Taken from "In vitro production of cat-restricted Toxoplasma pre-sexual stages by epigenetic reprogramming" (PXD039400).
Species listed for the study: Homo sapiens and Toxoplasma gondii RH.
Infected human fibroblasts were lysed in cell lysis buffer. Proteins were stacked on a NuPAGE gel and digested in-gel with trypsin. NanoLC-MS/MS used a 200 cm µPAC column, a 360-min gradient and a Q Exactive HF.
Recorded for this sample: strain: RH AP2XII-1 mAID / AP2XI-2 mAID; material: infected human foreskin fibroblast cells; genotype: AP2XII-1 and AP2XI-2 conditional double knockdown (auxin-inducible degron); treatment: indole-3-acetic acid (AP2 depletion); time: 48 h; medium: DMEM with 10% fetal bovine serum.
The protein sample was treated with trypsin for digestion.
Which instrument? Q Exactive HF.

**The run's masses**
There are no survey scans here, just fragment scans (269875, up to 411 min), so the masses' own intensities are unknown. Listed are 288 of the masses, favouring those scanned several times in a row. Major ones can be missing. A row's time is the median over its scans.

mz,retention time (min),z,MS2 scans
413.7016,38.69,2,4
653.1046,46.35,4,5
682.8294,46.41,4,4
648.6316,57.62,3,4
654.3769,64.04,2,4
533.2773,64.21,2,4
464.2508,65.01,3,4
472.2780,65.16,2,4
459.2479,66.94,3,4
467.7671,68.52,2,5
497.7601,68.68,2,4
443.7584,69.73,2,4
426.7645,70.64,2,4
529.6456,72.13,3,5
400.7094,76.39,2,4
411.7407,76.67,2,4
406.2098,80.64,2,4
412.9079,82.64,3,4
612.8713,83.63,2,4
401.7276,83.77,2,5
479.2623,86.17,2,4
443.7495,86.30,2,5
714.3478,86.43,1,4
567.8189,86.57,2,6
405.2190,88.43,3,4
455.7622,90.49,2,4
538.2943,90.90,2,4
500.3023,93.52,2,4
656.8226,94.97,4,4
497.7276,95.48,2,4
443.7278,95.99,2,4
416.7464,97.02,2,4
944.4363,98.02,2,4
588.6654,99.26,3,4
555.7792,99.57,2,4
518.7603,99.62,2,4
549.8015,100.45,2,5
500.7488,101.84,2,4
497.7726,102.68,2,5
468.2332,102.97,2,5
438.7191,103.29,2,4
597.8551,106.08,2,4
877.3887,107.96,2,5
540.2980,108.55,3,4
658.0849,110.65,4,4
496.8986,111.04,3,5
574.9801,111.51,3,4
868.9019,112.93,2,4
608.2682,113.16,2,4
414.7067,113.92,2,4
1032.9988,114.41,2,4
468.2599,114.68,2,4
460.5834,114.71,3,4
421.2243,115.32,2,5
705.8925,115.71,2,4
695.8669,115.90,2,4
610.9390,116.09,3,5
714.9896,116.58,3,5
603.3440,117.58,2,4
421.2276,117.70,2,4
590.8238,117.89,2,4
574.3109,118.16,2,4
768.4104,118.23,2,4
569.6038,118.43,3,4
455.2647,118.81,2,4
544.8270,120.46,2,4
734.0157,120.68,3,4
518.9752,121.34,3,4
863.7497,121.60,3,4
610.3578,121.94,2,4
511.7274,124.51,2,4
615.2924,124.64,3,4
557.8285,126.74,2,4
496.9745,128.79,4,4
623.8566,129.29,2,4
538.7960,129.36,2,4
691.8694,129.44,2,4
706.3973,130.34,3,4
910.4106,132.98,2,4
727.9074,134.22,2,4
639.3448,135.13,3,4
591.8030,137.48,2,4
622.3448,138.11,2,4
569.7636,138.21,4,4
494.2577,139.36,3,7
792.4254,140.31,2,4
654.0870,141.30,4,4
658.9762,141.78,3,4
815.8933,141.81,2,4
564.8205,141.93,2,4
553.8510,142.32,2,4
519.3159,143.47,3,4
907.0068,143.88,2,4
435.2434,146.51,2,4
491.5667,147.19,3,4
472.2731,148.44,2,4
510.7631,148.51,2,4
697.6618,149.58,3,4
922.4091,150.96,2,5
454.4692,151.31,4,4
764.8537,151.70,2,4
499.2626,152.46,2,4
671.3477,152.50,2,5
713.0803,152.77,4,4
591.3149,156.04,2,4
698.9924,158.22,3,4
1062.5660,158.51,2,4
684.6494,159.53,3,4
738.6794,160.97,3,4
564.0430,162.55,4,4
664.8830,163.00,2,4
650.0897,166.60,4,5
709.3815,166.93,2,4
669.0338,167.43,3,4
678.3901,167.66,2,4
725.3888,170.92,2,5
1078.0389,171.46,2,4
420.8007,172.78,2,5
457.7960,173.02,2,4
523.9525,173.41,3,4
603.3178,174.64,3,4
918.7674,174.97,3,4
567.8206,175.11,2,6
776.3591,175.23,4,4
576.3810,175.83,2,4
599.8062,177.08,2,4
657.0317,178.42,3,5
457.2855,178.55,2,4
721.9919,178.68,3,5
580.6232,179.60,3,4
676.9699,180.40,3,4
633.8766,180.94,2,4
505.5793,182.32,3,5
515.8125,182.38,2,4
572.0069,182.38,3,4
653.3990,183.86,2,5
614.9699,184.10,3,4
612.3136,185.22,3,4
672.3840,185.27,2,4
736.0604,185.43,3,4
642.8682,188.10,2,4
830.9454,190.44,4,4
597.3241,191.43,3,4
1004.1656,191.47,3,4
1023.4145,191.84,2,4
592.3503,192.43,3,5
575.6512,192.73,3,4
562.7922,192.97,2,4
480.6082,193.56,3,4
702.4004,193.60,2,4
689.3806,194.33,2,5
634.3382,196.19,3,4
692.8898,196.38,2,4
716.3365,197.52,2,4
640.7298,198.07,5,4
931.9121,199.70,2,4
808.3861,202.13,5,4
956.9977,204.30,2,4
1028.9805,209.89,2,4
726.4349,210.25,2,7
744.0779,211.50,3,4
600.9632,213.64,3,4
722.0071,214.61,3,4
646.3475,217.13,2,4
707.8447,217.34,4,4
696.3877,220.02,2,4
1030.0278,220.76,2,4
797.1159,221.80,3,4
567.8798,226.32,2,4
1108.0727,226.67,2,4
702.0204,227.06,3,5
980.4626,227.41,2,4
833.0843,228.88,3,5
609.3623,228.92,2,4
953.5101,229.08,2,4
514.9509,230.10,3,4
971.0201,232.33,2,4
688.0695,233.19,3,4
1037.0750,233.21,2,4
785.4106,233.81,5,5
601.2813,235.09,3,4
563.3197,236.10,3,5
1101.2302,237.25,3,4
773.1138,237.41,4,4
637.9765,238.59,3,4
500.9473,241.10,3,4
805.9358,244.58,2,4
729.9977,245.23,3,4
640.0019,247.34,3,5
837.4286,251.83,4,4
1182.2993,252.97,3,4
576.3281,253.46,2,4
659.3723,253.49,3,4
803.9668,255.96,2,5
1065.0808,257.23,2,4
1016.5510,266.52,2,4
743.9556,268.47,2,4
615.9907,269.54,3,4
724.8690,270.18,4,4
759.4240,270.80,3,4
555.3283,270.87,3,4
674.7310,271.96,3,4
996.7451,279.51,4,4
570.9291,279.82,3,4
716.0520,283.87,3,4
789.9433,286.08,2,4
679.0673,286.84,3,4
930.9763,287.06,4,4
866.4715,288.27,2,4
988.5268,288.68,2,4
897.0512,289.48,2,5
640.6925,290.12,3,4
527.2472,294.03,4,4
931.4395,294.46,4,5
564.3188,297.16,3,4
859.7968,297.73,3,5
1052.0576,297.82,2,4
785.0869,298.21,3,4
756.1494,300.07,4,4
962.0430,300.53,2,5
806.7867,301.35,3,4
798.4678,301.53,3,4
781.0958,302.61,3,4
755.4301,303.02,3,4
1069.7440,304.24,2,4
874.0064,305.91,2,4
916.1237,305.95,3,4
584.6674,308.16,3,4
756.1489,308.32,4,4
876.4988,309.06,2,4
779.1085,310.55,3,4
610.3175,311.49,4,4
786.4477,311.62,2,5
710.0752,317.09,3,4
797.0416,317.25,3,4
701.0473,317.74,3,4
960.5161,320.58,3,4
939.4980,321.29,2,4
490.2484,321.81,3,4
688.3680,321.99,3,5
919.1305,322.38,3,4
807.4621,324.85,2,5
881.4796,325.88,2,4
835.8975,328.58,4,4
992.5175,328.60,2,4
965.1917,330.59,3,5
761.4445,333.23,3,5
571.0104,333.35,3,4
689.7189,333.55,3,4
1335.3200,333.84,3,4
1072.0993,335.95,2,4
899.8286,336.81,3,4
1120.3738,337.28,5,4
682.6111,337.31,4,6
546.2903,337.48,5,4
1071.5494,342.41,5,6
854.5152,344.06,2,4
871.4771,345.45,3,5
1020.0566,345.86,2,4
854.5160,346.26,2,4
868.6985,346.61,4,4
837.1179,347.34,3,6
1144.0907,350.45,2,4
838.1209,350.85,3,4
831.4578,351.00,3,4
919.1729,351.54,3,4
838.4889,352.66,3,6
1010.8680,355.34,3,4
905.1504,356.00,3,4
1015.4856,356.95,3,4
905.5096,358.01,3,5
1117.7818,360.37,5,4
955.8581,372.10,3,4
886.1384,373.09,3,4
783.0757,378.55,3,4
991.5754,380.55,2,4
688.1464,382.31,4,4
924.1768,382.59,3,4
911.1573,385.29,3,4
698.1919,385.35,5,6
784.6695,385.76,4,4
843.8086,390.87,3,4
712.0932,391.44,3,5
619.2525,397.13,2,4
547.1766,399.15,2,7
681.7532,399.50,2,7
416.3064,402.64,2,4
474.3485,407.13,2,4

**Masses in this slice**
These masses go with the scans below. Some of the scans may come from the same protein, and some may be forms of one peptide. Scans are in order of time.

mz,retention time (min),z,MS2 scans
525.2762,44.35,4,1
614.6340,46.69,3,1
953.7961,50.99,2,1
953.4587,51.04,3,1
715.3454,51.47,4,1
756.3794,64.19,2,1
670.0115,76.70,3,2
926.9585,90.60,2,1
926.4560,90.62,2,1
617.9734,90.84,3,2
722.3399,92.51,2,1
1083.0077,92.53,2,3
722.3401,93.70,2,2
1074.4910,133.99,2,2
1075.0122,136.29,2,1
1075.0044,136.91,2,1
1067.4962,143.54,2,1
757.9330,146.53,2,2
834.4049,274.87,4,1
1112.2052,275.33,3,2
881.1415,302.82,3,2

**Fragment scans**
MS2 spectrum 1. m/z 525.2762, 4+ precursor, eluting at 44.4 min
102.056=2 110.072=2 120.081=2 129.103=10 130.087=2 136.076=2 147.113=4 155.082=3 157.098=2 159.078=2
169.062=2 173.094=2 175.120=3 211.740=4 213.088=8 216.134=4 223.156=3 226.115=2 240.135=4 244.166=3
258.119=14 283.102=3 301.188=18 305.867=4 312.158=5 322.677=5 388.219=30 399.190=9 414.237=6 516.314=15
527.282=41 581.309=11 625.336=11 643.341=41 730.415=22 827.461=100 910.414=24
Fragment assignments: {"827.461": "y8+", "527.282": "b5-NH3+", "730.415": "y7+", "301.188": "y3+", "516.314": "y5+", "129.103": "b2++", "399.190": "internal PDVS", "213.088": "internal PD", "414.237": "y8++", "312.158": "internal PDV", "216.134": "internal SK", "147.113": "y1+", "155.082": "internal PG", "102.056": "E immonium", "157.098": "internal GV", "130.087": "y1-NH3+"}
Leading candidate: KKTEGNQAEGVEPDVSKPGK, probability 0.90

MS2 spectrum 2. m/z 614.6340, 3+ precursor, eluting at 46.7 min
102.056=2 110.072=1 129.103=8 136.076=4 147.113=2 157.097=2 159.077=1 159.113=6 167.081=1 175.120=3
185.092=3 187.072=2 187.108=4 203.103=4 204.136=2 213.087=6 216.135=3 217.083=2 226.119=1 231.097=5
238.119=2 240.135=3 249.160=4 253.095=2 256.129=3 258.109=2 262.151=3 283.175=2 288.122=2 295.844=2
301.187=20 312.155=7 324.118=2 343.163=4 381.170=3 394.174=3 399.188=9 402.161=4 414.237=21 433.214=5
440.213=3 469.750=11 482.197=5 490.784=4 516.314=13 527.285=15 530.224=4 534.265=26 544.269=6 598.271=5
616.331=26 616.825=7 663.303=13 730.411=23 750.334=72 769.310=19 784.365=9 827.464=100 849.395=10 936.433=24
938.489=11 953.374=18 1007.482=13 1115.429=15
Relative to scan 1, the neutral mass is about 256.20 Da lighter. The peaks in common include that scan's y1+, y3+, y5+, y7+, y8+ and y8++.
Fragment assignments: {"827.464": "y8+", "730.411": "y7+", "414.237": "y8++", "301.187": "y3+", "769.310": "b8-H2O+", "527.285": "internal PDVSK", "516.314": "y5+", "469.750": "y9-H2O++", "938.489": "y9-H2O+", "399.188": "internal PDVS", "129.103": "y1-H2O+", "312.155": "internal PDV", "213.087": "b2-H2O+", "231.097": "b2+", "203.103": "a2+", "530.224": "b5+", "402.161": "b4+", "187.108": "y2-NH3+", "216.135": "internal SK", "283.175": "y3-H2O+", "288.122": "b3+", "204.136": "y2+", "258.109": "internal AEG", "187.072": "internal EG", "147.113": "y1+", "102.056": "E immonium", "157.097": "internal GV", "159.077": "internal EG-CO"}
Leading candidate: TEGNQAEGVEPDVSKPGK, probability 0.99

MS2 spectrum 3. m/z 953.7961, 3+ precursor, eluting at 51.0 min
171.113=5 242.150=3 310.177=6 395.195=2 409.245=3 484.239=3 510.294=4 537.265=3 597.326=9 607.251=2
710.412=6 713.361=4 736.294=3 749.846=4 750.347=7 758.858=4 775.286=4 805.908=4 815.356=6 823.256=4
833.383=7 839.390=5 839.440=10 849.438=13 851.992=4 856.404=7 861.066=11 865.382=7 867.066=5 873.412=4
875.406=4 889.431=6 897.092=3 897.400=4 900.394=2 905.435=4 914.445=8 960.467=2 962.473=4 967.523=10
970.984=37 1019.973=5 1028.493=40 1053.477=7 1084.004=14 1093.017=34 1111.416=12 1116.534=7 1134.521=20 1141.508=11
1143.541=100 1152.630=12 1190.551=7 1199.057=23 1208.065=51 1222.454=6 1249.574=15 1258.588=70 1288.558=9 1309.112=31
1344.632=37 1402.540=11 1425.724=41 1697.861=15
Fragment assignments: {"1143.541": "y21++", "1258.588": "y23++", "1208.065": "y22++", "1425.724": "y13+", "1028.493": "y19++", "1344.632": "y25++", "970.984": "y18++", "1093.017": "y20++", "1309.112": "y24++", "1199.057": "y22-H2O++", "1697.861": "y16+", "1249.574": "y23-H2O++", "1084.004": "y20-H2O++", "849.438": "y16++", "1152.630": "y10+", "597.326": "y5+", "310.177": "y2+", "710.412": "y6+", "171.113": "b2+", "962.473": "y18-NH3++", "510.294": "y4+", "713.361": "y13++", "242.150": "b3+", "409.245": "y3+", "900.394": "b9-H2O+"}
Leading candidate: VAATTETEDNESGKGSEGKQELSTVYK picked at isotope +1, probability 0.99

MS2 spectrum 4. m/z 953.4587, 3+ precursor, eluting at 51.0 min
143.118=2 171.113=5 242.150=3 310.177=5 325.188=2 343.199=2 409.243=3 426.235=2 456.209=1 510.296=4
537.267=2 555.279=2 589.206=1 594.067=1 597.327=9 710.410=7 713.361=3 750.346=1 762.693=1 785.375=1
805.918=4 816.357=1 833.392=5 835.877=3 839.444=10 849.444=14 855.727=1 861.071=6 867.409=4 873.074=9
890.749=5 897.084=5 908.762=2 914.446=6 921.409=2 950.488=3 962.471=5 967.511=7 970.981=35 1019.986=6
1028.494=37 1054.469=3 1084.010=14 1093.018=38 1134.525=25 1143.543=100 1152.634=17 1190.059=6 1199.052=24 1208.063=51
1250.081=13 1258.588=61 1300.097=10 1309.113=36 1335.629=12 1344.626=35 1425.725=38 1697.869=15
Fragment assignments: {"1143.543": "y21++", "1258.588": "y23++", "1208.063": "y22++", "1425.725": "y13+", "1093.018": "y20++", "1028.494": "y19++", "1309.113": "y24++", "970.981": "y18++", "1344.626": "y25++", "1134.525": "y21-H2O++", "1199.052": "y22-H2O++", "1152.634": "y10+", "1697.869": "y16+", "849.444": "y16++", "1084.010": "y20-H2O++", "1250.081": "y23-NH3++", "1335.629": "y25-H2O++", "1300.097": "y24-H2O++", "839.444": "y7+", "597.327": "y5+", "873.074": "y24+++", "967.511": "y8+", "710.410": "y6+", "1019.986": "y19-NH3++", "962.471": "y18-NH3++", "171.113": "b2+", "310.177": "y2+", "805.918": "y15++", "510.296": "y4+", "242.150": "b3+", "713.361": "y13++", "950.488": "y8-NH3+", "409.243": "y3+", "143.118": "a2+", "555.279": "b6-H2O+", "325.188": "b4-H2O+", "426.235": "b5-H2O+", "343.199": "b4+", "785.375": "b8-H2O+"}
Leading candidate: VAATTETEDNESGKGSEGKQELSTVYK, probability 0.99

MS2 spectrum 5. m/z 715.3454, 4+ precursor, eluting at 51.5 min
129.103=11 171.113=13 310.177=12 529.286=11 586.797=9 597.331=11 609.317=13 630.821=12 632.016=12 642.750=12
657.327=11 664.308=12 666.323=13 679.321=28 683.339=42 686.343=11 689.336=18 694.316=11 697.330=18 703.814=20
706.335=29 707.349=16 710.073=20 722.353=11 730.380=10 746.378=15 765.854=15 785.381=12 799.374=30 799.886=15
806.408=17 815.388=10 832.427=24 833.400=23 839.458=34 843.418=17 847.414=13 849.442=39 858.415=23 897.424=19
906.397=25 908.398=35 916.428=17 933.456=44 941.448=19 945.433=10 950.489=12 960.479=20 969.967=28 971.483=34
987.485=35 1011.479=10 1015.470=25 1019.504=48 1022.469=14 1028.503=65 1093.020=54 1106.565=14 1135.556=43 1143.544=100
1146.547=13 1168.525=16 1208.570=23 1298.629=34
Same neutral mass as scan 4, in a different charge state and at about the same time. The peaks in common include scan 4's b2+, y2+, y5+, y7+, y16++, y19++, y20++ and y21++.
Fragment assignments: {"1143.544": "y21++", "1028.503": "y19++", "1093.020": "y20++", "849.442": "y16++", "839.458": "y7+", "171.113": "b2+", "310.177": "y2+", "950.489": "y8-NH3+", "597.331": "y5+", "129.103": "y1-H2O+"}
Leading candidate: VAATTETEDNESGKGSEGKQELSTVYK, probability 0.90

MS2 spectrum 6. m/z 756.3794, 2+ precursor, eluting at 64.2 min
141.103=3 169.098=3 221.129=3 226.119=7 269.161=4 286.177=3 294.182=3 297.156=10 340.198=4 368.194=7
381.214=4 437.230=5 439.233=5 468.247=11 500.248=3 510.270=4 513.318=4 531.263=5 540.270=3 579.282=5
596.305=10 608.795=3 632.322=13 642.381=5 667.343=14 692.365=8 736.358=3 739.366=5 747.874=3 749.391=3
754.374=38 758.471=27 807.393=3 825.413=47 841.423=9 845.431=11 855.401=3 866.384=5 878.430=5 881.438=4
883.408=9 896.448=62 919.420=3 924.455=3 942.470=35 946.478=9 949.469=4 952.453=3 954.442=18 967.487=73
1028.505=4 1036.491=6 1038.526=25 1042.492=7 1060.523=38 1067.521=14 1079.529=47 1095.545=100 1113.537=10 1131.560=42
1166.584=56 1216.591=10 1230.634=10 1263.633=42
Fragment assignments: {"1095.545": "y12+", "967.487": "y10+", "896.448": "y9+", "1166.584": "y13+", "825.413": "y8+", "1263.633": "y14+", "754.374": "y7+", "1038.526": "y11+", "667.343": "y6+", "632.322": "y14++", "468.247": "y4+", "1113.537": "b13-H2O+", "297.156": "internal PAGA", "596.305": "y5+", "226.119": "internal PAG", "368.194": "internal PAGAA", "579.282": "y5-NH3+", "439.233": "internal PAGAAA", "381.214": "y3+", "949.469": "y10-H2O+", "221.129": "a2+", "169.098": "internal PA", "141.103": "internal PA-CO", "747.874": "p-NH3++", "736.358": "y7-H2O+", "294.182": "y2+"}
Leading candidate: FTPAGAAAASAQSSFK, probability 0.99

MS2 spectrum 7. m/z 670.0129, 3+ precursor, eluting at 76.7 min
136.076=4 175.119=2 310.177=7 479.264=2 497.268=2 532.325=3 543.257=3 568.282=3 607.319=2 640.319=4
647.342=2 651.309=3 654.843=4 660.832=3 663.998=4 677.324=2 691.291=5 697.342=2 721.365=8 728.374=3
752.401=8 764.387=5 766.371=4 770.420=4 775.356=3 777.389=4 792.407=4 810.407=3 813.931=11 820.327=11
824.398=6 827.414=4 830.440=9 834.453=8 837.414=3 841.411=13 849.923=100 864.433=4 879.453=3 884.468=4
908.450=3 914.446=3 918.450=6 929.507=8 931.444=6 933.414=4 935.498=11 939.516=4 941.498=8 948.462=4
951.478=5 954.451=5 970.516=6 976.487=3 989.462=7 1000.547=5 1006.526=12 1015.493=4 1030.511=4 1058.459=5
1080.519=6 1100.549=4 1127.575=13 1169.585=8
Fragment assignments: {"849.923": "b16++", "841.411": "b16-NH3++", "310.177": "y2+", "918.450": "y8+", "931.444": "b17++", "792.407": "b15++", "136.076": "Y immonium", "654.843": "b12++", "766.371": "b7+", "663.998": "p-H2O+++", "1015.493": "y9+", "837.414": "b8+", "728.374": "b13++", "568.282": "b5+", "651.309": "b6-H2O+", "976.487": "b9-NH3+", "497.268": "b9++"}
Leading candidate: RGPQETPARPFAFAGDYK, probability 0.90

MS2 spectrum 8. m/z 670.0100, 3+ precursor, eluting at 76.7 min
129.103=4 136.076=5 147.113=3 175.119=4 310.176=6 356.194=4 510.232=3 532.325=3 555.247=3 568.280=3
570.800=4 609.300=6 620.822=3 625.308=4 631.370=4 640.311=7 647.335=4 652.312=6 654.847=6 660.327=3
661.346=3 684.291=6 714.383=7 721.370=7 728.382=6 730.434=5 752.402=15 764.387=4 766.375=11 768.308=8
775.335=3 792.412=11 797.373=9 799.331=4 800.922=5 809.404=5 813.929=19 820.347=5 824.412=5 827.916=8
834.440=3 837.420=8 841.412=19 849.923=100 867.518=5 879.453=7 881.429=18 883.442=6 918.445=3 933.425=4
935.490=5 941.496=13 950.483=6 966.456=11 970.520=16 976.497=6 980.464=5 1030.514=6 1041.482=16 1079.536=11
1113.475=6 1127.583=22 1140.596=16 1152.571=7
Same precursor as scan 7 and at about the same time. Shared peaks include scan 7's b7+, b8+, b12++, b13++, b15++, b16++, y2+ and y8+.
Fragment assignments: {"849.923": "b16++", "841.412": "b16-NH3++", "766.375": "b7+", "792.412": "b15++", "837.420": "b8+", "976.497": "b9-NH3+", "654.847": "b12++", "310.176": "y2+", "728.382": "b13++", "652.312": "b6-NH3+", "136.076": "Y immonium", "129.103": "y1-H2O+", "147.113": "y1+", "918.445": "y8+", "568.280": "b5+", "661.346": "y12-H2O++"}
Leading candidate: RGPQETPARPFAFAGDYK, probability 0.99
Probable second peptide in the scan: VVSDAHVEELLK (2+), giving b6+ 609.300, y5+ 631.370, y6+ 730.434, b9+ 966.456, b10+ 1079.536, y10+ 1140.596

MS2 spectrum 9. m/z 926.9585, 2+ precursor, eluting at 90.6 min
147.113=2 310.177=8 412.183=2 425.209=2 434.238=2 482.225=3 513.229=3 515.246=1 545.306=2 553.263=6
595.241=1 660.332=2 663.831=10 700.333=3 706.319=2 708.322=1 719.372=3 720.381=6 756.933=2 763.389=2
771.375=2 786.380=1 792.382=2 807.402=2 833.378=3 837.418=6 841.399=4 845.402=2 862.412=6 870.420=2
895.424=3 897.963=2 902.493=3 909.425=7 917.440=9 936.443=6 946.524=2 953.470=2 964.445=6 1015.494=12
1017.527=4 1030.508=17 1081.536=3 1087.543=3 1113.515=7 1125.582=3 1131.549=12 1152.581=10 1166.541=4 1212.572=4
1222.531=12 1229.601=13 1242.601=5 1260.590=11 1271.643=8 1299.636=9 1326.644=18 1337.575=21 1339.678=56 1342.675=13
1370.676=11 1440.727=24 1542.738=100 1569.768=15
Fragment assignments: {"1542.738": "b15+", "1339.678": "y12+", "1440.727": "y13+", "1569.768": "y14+", "1015.494": "y9+", "1370.676": "b13+", "1152.581": "b11+", "1299.636": "b12+", "917.440": "p-H2O++", "310.177": "y2+", "553.263": "y5+", "837.418": "b8+", "482.225": "y4+", "1081.536": "b10+", "513.229": "b5+", "700.333": "y6+", "425.209": "y3+", "771.375": "y7+", "147.113": "y1+", "412.183": "b4+"}
Leading candidate: GPQETPARPFAFAGDYK picked at isotope +1, probability 0.99

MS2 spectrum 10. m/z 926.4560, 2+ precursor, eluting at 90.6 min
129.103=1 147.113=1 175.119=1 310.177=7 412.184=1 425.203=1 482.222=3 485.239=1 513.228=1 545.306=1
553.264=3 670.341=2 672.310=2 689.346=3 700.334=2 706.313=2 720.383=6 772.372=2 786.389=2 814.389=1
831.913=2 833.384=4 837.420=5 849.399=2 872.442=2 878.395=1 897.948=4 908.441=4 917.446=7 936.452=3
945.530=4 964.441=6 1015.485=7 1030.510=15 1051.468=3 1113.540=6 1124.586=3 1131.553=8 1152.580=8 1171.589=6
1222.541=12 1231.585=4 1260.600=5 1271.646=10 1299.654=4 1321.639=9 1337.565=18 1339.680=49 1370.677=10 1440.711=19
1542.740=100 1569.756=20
Fragment assignments: {"1542.740": "b15+", "1339.680": "y12+", "1569.756": "y14+", "1440.711": "y13+", "1370.677": "b13+", "1271.646": "a12+", "1152.580": "b11+", "917.446": "p-H2O++", "1015.485": "y9+", "310.177": "y2+", "1171.589": "y10+", "837.420": "b8+", "1299.654": "b12+", "897.948": "y16++", "482.222": "y4+", "553.264": "y5+", "1124.586": "a11+", "670.341": "y12++", "700.334": "y6+", "513.228": "b5+", "425.203": "y3+", "412.184": "b4+", "129.103": "y1-H2O+", "147.113": "y1+", "485.239": "a5+"}
Leading candidate: GPQETPARPFAFAGDYK, probability 0.99

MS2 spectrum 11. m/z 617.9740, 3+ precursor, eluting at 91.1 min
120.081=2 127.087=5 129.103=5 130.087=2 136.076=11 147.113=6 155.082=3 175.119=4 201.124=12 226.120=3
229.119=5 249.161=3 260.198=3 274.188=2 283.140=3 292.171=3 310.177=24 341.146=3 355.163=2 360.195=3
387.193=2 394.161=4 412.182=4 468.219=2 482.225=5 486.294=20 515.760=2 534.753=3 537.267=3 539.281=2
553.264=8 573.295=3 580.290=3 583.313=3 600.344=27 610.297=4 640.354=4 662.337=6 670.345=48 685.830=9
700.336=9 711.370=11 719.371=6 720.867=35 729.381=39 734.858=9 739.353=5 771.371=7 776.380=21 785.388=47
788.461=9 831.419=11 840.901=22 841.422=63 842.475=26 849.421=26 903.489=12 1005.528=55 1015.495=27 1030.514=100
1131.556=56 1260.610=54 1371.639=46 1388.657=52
The same neutral mass as scan 10, at another charge and at about the same time. Recurring here: scan 10's b4+, y1+, y2+, y4+, y5+, y6+, y9+ and y12++.
Fragment assignments: {"670.345": "y12++", "785.388": "y14++", "720.867": "y13++", "1015.495": "y9+", "849.421": "y15++", "310.177": "y2+", "840.901": "y15-NH3++", "776.380": "y14-H2O++", "136.076": "Y immonium", "700.336": "y6+", "553.264": "y5+", "771.371": "y7+", "147.113": "y1+", "482.225": "y4+", "127.087": "a2+", "129.103": "y1-H2O+", "640.354": "internal PARPFA", "412.182": "b4+", "155.082": "b2+", "283.140": "b3+", "130.087": "y1-NH3+", "355.163": "internal PQE", "120.081": "F immonium"}
Leading candidate: GPQETPARPFAFAGDYK, probability 0.99

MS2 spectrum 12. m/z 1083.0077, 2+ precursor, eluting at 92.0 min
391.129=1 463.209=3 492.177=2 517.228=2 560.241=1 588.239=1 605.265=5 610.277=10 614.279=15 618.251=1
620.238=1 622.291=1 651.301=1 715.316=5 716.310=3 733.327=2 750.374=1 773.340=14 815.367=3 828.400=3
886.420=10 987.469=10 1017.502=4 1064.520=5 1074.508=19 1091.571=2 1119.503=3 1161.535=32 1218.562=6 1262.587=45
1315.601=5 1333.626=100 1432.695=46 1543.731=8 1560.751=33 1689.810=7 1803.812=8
Fragment assignments: {"1333.626": "y11+", "1432.695": "y12+", "1262.587": "y10+", "1560.751": "y13+", "1161.535": "y9+", "1074.508": "y8+", "773.340": "y5+", "987.469": "y7+", "610.277": "y4+", "886.420": "y6+", "1803.812": "y15+", "1543.731": "y13-NH3+", "1689.810": "y14+", "1315.601": "y11-H2O+", "605.265": "b5+", "715.316": "b6-H2O+", "815.367": "b7-NH3+", "463.209": "y3+", "733.327": "b6+", "492.177": "internal TM(+15.99)NE", "391.129": "internal M(+15.99)NE", "588.239": "b5-NH3+"}
Leading candidate: LTM(+15.99)NEQVATSSTLYFQC(+57.02)R, probability 0.99

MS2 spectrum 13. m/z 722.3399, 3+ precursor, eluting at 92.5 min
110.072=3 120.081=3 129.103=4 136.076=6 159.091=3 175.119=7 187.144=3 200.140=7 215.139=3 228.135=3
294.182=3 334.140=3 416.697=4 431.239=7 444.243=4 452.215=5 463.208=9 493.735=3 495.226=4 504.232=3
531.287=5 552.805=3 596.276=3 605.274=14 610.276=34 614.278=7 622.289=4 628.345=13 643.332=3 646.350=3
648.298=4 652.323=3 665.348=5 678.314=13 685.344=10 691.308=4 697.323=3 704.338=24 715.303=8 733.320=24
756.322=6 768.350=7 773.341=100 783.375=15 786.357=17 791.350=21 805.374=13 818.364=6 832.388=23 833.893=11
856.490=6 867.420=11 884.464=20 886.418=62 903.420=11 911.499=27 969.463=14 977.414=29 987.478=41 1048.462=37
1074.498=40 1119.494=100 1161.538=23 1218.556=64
The same neutral mass as scan 12, at another charge. The peaks in common include that scan's b6+, y3+, y4+, y5+, y6+, y7+, y8+ and y9+.
Fragment assignments: {"773.341": "y5+", "886.418": "y6+", "987.478": "y7+", "1074.498": "y8+", "610.276": "y4+", "733.320": "b6+", "1161.538": "y9+", "832.388": "b7+", "969.463": "y7-H2O+", "903.420": "b8+", "463.208": "y3+", "715.303": "b6-H2O+", "175.119": "y1+", "136.076": "Y immonium", "756.322": "y5-NH3+", "187.144": "a2+", "120.081": "F immonium", "215.139": "b2+"}
Leading candidate: LTM(+15.99)NEQVATSSTLYFQC(+57.02)R, probability 0.99
Probable second peptide in the scan: NLDGVTPLHVAAGAEDETEAR (3+), giving b2+ 228.135, y9+ 977.414, y10+ 1048.462, y11+ 1119.494, y12+ 1218.556

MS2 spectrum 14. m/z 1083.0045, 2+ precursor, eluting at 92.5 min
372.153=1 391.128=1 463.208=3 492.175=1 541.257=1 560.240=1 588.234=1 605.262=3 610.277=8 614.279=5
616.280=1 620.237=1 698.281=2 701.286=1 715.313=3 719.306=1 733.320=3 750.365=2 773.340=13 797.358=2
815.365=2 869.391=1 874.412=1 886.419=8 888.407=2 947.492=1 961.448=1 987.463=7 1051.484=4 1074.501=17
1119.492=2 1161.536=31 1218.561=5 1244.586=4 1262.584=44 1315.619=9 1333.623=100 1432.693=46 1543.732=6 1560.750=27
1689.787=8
Same neutral mass as scan 13, in a different charge state and at about the same time. Recurring here: scan 13's b6+, y3+, y4+, y5+, y6+, y8+ and y9+.
Fragment assignments: {"1333.623": "y11+", "1432.693": "y12+", "1262.584": "y10+", "1161.536": "y9+", "1560.750": "y13+", "1074.501": "y8+", "773.340": "y5+", "1315.619": "y11-H2O+", "610.277": "y4+", "1689.787": "y14+", "886.419": "y6+", "1543.732": "y13-NH3+", "715.313": "b6-H2O+", "605.262": "b5+", "733.320": "b6+", "463.208": "y3+", "815.365": "b7-NH3+", "588.234": "b5-NH3+", "391.128": "internal M(+15.99)NE", "492.175": "internal TM(+15.99)NE", "869.391": "y6-NH3+", "372.153": "internal NEQ"}
Leading candidate: LTM(+15.99)NEQVATSSTLYFQC(+57.02)R, probability 0.99

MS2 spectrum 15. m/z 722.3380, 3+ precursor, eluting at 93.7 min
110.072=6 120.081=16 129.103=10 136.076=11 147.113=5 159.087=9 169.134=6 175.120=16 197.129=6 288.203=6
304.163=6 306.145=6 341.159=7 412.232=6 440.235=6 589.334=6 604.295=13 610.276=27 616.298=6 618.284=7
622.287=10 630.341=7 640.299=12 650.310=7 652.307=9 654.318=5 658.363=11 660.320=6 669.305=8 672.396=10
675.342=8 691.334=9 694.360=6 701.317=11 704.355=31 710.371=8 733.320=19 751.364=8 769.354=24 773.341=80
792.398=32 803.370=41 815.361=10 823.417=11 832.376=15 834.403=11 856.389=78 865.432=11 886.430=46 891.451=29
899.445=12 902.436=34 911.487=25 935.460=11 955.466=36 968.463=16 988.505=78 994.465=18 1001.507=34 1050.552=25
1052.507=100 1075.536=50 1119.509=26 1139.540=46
The same neutral mass as scan 14, in a different charge state. Shared peaks include that scan's b6+, y4+, y5+ and y6+.
Fragment assignments: {"773.341": "y5+", "886.430": "y6+", "902.436": "y15++", "610.276": "y4+", "733.320": "b6+", "120.081": "F immonium", "175.120": "y1+", "832.376": "b7+", "136.076": "Y immonium", "815.361": "b7-NH3+", "197.129": "b2-H2O+"}
Leading candidate: LTM(+15.99)NEQVATSSTLYFQC(+57.02)R, probability 0.90

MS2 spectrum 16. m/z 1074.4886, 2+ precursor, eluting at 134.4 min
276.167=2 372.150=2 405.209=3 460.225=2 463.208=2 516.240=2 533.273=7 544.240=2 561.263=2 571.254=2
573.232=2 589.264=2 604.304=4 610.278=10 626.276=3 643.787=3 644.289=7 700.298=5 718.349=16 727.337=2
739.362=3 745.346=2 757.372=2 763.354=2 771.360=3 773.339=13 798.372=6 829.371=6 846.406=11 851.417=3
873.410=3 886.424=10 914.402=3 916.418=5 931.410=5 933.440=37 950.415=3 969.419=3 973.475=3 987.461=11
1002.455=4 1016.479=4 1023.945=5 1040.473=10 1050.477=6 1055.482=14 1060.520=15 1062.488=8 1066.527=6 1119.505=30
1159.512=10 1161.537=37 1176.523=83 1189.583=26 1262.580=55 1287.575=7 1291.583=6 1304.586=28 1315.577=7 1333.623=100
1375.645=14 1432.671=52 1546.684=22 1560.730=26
Fragment assignments: {"1333.623": "y11+", "1432.671": "y12+", "1161.537": "y9+", "1560.730": "y13+", "1375.645": "b13+", "773.339": "y5+", "987.461": "b9+", "886.424": "y6+", "610.278": "y4+", "463.208": "y3+"}
Leading candidate: LTM(+15.99)N(-17.03)EQVATSSTLYFQC(+57.02)R, probability 0.35

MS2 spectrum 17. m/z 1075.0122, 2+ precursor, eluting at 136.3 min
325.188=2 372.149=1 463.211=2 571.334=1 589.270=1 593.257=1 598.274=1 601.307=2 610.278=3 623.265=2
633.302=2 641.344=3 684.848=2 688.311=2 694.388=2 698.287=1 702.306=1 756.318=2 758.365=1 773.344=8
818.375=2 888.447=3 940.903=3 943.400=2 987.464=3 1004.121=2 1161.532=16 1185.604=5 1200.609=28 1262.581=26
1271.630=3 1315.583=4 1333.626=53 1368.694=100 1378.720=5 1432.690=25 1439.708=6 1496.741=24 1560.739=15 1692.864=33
Compared with scan 14, the neutral mass is about 15.98 Da lighter. Shared peaks include that scan's y3+, y4+, y5+, y9+, y10+, y11+, y12+ and y13+. Shifted by that mass: scan 14's b5+ to 589.270.
Fragment assignments: {"1333.626": "y11+", "1262.581": "y10+", "1432.690": "y12+", "1161.532": "y9+", "1560.739": "y13+", "773.344": "y5+", "987.464": "y7+", "610.278": "y4+", "756.318": "y5-NH3+", "463.211": "y3+", "589.270": "b5+", "593.257": "y4-NH3+", "372.149": "internal NEQ"}
Leading candidate: LTMNEQVATSSTLYFQC(+57.02)R, probability 0.99
Probable second peptide in the scan: VLGSTPVGAPAPSGASETPLWR (2+), giving y4+ 571.334, y11+ 1200.609, y13+ 1368.694, y17+ 1692.864

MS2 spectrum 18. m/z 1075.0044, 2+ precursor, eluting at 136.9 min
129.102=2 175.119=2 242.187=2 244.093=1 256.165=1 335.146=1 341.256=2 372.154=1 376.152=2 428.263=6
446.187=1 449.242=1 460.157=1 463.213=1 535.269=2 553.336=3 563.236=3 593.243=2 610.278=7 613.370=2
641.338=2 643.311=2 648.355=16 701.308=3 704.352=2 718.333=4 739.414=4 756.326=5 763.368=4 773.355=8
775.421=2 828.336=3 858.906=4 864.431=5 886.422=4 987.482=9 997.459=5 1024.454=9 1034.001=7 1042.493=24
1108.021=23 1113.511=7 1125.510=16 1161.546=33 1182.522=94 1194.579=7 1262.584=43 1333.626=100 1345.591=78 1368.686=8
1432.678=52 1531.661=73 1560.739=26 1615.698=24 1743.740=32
The same precursor as scan 17. Recurring here: scan 17's y4+, y5+, y7+, y9+, y10+, y11+, y12+ and y13+.
Fragment assignments: {"1333.626": "y11+", "1432.678": "y12+", "1262.584": "y10+", "1161.546": "y9+", "1560.739": "y13+", "987.482": "y7+", "773.355": "y5+", "610.278": "y4+", "756.326": "y5-NH3+", "886.422": "y6+", "593.243": "y4-NH3+", "175.119": "y1+", "446.187": "y3-NH3+", "372.154": "internal NEQ", "463.213": "y3+", "335.146": "y2+"}
Leading candidate: LTMNEQVATSSTLYFQC(+57.02)R, probability 0.99

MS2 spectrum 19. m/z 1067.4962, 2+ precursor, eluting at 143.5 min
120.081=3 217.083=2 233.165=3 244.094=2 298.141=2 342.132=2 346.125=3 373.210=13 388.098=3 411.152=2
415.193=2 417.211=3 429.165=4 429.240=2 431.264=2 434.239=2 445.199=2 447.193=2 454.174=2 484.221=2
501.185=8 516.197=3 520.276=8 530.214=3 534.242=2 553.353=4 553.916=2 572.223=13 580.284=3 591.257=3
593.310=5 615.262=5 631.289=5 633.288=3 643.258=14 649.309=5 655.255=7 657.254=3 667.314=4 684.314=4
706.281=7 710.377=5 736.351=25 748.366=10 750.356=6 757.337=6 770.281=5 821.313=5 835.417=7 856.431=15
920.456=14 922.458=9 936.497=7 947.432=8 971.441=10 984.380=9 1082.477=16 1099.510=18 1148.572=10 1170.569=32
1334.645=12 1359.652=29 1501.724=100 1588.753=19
Fragment assignments: {"1501.724": "y13+", "1170.569": "y10+", "736.351": "y6+", "1588.753": "y14+", "373.210": "y3+", "922.458": "y8+", "520.276": "y4+", "835.417": "y7+", "649.309": "y5+", "615.262": "b6-H2O+", "667.314": "y11++", "346.125": "internal SEE", "120.081": "F immonium", "217.083": "internal SE", "298.141": "b3-H2O+", "445.199": "b4+"}
Leading candidate: VSEETSPAYTFSVSEFPEK, probability 0.99

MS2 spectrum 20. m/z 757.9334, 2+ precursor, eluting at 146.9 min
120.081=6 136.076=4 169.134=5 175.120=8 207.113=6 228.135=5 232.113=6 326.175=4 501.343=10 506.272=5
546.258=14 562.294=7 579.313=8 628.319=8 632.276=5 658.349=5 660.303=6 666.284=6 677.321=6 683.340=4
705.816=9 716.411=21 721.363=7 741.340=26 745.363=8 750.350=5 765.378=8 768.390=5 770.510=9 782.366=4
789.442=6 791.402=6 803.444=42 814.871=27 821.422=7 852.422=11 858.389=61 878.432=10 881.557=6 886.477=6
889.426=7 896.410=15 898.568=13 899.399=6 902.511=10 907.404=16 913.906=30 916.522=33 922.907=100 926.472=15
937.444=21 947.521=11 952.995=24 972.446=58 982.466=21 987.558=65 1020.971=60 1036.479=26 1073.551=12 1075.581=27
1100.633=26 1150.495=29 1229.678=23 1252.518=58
Fragment assignments: {"987.558": "y10+", "803.444": "y8+", "916.522": "y9+", "1100.633": "y11+", "1229.678": "y12+", "716.411": "y7+", "175.120": "y1+"}
Leading candidate: TAIEIALSGTQAAIR, probability 0.99

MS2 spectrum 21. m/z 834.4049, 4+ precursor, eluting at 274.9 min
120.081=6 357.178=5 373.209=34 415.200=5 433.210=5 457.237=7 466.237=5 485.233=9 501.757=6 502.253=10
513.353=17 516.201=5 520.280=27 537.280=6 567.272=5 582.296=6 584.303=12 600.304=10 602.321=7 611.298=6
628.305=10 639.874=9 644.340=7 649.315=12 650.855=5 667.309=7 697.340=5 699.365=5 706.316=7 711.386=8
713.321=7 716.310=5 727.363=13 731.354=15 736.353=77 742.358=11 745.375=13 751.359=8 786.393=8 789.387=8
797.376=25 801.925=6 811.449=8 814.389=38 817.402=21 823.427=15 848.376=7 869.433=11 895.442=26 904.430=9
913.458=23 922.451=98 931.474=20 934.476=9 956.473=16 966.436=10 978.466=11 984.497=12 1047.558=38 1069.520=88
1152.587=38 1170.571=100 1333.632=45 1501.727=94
Relative to scan 19, this peptide measures about 1200.61 Da heavier. The peaks in common include scan 19's y3+, y4+, y5+, y6+, y8+, y10+, y11++ and y13+.
Fragment assignments: {"1170.571": "y10+", "922.451": "y8+", "1501.727": "y13+", "1069.520": "y9+", "736.353": "y6+", "1333.632": "y11+", "814.389": "b8-H2O+", "373.209": "y3+", "520.280": "y4+", "913.458": "b9-H2O+", "817.402": "y7-H2O+", "931.474": "b9+", "731.354": "b7+", "649.315": "y5+", "984.497": "b10-H2O+", "584.303": "b6-H2O+", "742.358": "y13-H2O++", "904.430": "y8-H2O+", "485.233": "b5-H2O+", "751.359": "y13++", "667.309": "y11++", "602.321": "b6+", "120.081": "F immonium", "357.178": "b4-H2O+", "433.210": "internal PAYT"}
Leading candidate: SVTSQVETVAAQVSEETSPAYTFSVSEFPEK, probability 0.90

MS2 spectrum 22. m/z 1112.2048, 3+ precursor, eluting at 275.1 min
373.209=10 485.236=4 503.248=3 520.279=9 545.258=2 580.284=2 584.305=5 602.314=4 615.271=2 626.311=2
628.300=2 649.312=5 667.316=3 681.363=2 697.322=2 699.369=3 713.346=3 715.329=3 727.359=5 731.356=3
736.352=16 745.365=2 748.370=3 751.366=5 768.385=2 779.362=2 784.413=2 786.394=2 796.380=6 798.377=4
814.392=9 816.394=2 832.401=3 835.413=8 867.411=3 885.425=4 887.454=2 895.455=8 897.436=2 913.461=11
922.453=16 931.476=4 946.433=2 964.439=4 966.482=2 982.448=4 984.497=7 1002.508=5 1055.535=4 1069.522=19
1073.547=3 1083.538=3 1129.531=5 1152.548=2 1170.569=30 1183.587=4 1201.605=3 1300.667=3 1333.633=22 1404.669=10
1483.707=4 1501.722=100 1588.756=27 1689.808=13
The same neutral mass as scan 21, at another charge and at about the same time. The peaks in common include that scan's y6+, y8+, y9+, y10+, y11+, y11++, y13+ and y13++.
Fragment assignments: {"1501.722": "y13+", "1170.569": "y10+", "1588.756": "y14+", "1333.633": "y11+", "1069.522": "y9+", "736.352": "y6+", "922.453": "y8+", "1689.808": "y15+", "913.461": "b9-H2O+", "373.209": "y3+", "1404.669": "y12+", "520.279": "y4+", "814.392": "b8-H2O+", "835.413": "y7+", "984.497": "b10-H2O+", "751.366": "y13++", "584.305": "b6-H2O+", "1002.508": "b10+", "649.312": "y5+", "602.314": "b6+", "1483.707": "y13-H2O+", "931.476": "b9+", "1055.535": "b11-H2O+", "485.236": "b5-H2O+", "1183.587": "b12-H2O+", "1300.667": "b13+", "832.401": "b8+", "1073.547": "b11+", "731.356": "b7+", "713.346": "b7-H2O+", "1201.605": "b12+", "667.316": "y11++", "503.248": "b5+", "1152.548": "y10-H2O+"}
Leading candidate: SVTSQVETVAAQVSEETSPAYTFSVSEFPEK, probability 0.99

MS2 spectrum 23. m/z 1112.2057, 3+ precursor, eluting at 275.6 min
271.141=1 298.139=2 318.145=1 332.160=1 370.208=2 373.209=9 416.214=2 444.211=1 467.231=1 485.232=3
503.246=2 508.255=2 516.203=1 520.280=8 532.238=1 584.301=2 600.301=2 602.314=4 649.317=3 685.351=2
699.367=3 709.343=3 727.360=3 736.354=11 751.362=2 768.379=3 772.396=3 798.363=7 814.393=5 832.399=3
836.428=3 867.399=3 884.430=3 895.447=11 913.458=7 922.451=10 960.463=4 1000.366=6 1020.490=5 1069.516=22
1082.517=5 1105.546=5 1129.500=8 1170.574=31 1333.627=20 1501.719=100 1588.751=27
Same precursor as scan 22. Recurring here: scan 22's y6+, y8+, y9+, y10+, y11+, y13+, y13++ and y14+.
Fragment assignments: {"1501.719": "y13+", "1170.574": "y10+", "1588.751": "y14+", "1069.516": "y9+", "1333.627": "y11+", "736.354": "y6+", "922.451": "y8+", "373.209": "y3+", "520.280": "y4+", "913.458": "b9-H2O+", "814.393": "b8-H2O+", "602.314": "b6+", "649.317": "y5+", "832.399": "b8+", "485.232": "b5-H2O+", "584.301": "b6-H2O+", "751.362": "y13++", "503.246": "b5+", "416.214": "internal VTSQ", "370.208": "internal VAAQ", "444.211": "internal SQVE", "271.141": "internal AAQ", "332.160": "internal PAY"}
Leading candidate: SVTSQVETVAAQVSEETSPAYTFSVSEFPEK, probability 0.90

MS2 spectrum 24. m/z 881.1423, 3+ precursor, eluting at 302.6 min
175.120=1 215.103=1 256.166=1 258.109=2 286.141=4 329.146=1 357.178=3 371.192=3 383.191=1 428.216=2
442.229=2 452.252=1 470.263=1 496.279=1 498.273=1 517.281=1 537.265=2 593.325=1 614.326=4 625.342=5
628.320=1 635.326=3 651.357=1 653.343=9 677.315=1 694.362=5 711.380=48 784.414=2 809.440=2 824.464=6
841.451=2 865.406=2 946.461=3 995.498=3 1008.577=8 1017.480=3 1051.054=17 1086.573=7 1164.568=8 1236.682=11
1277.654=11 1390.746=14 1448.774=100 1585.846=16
Fragment assignments: {"1448.774": "y14+", "711.380": "y7+", "1051.054": "y20++", "1585.846": "y15+", "1236.682": "y12+", "653.343": "internal PLFASH", "1008.577": "y10+", "1086.573": "y21++", "824.464": "y8+", "694.362": "y7-NH3+", "614.326": "y6+", "286.141": "b3+", "371.192": "internal DAAL", "357.178": "b4+", "784.414": "y15-H2O++", "258.109": "internal DAA", "537.265": "internal PPGLGD", "215.103": "b2+", "517.281": "y5+", "470.263": "b5+", "496.279": "y10-NH3++", "175.120": "y1+", "256.166": "internal AAL", "452.252": "b5-H2O+"}
Leading candidate: VDAALAPLFASHPDVEALIPPGLGDR, probability 0.99

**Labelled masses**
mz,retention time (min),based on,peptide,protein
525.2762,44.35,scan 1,KKTEGNQAEGVEPDVSKPGK,SAG-related sequence SRS48Q (A0A7J6JYW6)
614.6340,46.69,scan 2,TEGNQAEGVEPDVSKPGK,SAG-related sequence SRS48Q (A0A7J6JYW6)
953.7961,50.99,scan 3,VAATTETEDNESGKGSEGKQELSTVYK picked at isotope +1,SAG-related sequence SRS48Q (A0A7J6JYW6)
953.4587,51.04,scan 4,VAATTETEDNESGKGSEGKQELSTVYK,SAG-related sequence SRS48Q (A0A7J6JYW6)
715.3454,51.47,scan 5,VAATTETEDNESGKGSEGKQELSTVYK,SAG-related sequence SRS48Q (A0A7J6JYW6)
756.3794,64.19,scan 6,FTPAGAAAASAQSSFK,Putative transmembrane protein (B6K8Z6)
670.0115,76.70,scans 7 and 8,RGPQETPARPFAFAGDYK,Putative transmembrane protein (B6K8Z6)
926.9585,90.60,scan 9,GPQETPARPFAFAGDYK picked at isotope +1,Putative transmembrane protein (B6K8Z6)
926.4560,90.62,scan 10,GPQETPARPFAFAGDYK,Putative transmembrane protein (B6K8Z6)
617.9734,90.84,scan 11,GPQETPARPFAFAGDYK,Putative transmembrane protein (B6K8Z6)
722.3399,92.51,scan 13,LTM(+15.99)NEQVATSSTLYFQC(+57.02)R,SAG-related sequence SRS48Q (A0A7J6JYW6)
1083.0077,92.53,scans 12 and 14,LTM(+15.99)NEQVATSSTLYFQC(+57.02)R,SAG-related sequence SRS48Q (A0A7J6JYW6)
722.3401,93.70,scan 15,LTM(+15.99)NEQVATSSTLYFQC(+57.02)R,SAG-related sequence SRS48Q (A0A7J6JYW6)
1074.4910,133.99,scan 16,LTM(+15.99)N(-17.03)EQVATSSTLYFQC(+57.02)R (only a guess),"SAG-related sequence SRS48Q (A0A7J6JYW6), if the peptide is right"
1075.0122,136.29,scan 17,LTMNEQVATSSTLYFQC(+57.02)R,SAG-related sequence SRS48Q (A0A7J6JYW6)
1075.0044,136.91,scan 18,LTMNEQVATSSTLYFQC(+57.02)R,SAG-related sequence SRS48Q (A0A7J6JYW6)
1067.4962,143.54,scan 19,VSEETSPAYTFSVSEFPEK,SAG-related sequence SRS48Q (A0A7J6JYW6)
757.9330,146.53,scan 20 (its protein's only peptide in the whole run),TAIEIALSGTQAAIR,pyridoxal kinase (B9QHK1) (rests on one peptide)
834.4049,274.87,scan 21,SVTSQVETVAAQVSEETSPAYTFSVSEFPEK,SAG-related sequence SRS48Q (A0A7J6JYW6)
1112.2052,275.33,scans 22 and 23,SVTSQVETVAAQVSEETSPAYTFSVSEFPEK,SAG-related sequence SRS48Q (A0A7J6JYW6)
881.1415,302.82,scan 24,VDAALAPLFASHPDVEALIPPGLGDR,Putative transmembrane protein (B6K8Z6)

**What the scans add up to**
- Scans 1, 2, 3, 4, 5, 12, 13, 14, 15, 17, 18, 19, 21, 22 and 23: 6 peptides of SAG-related sequence SRS48Q (TGRH88_038590, A0A7J6JYW6, Toxoplasma gondii). These scans cover residues 108-172 and 263-293 of its 364 residues. Scan 16 may belong here too.
- Scans 6, 7, 8, 9, 10, 11 and 24: 4 peptides of Putative transmembrane protein (BN1205_097110, B6K8Z6, Toxoplasma gondii). These scans cover residues 345-370, 416-431 and 434-451 of its 455 residues.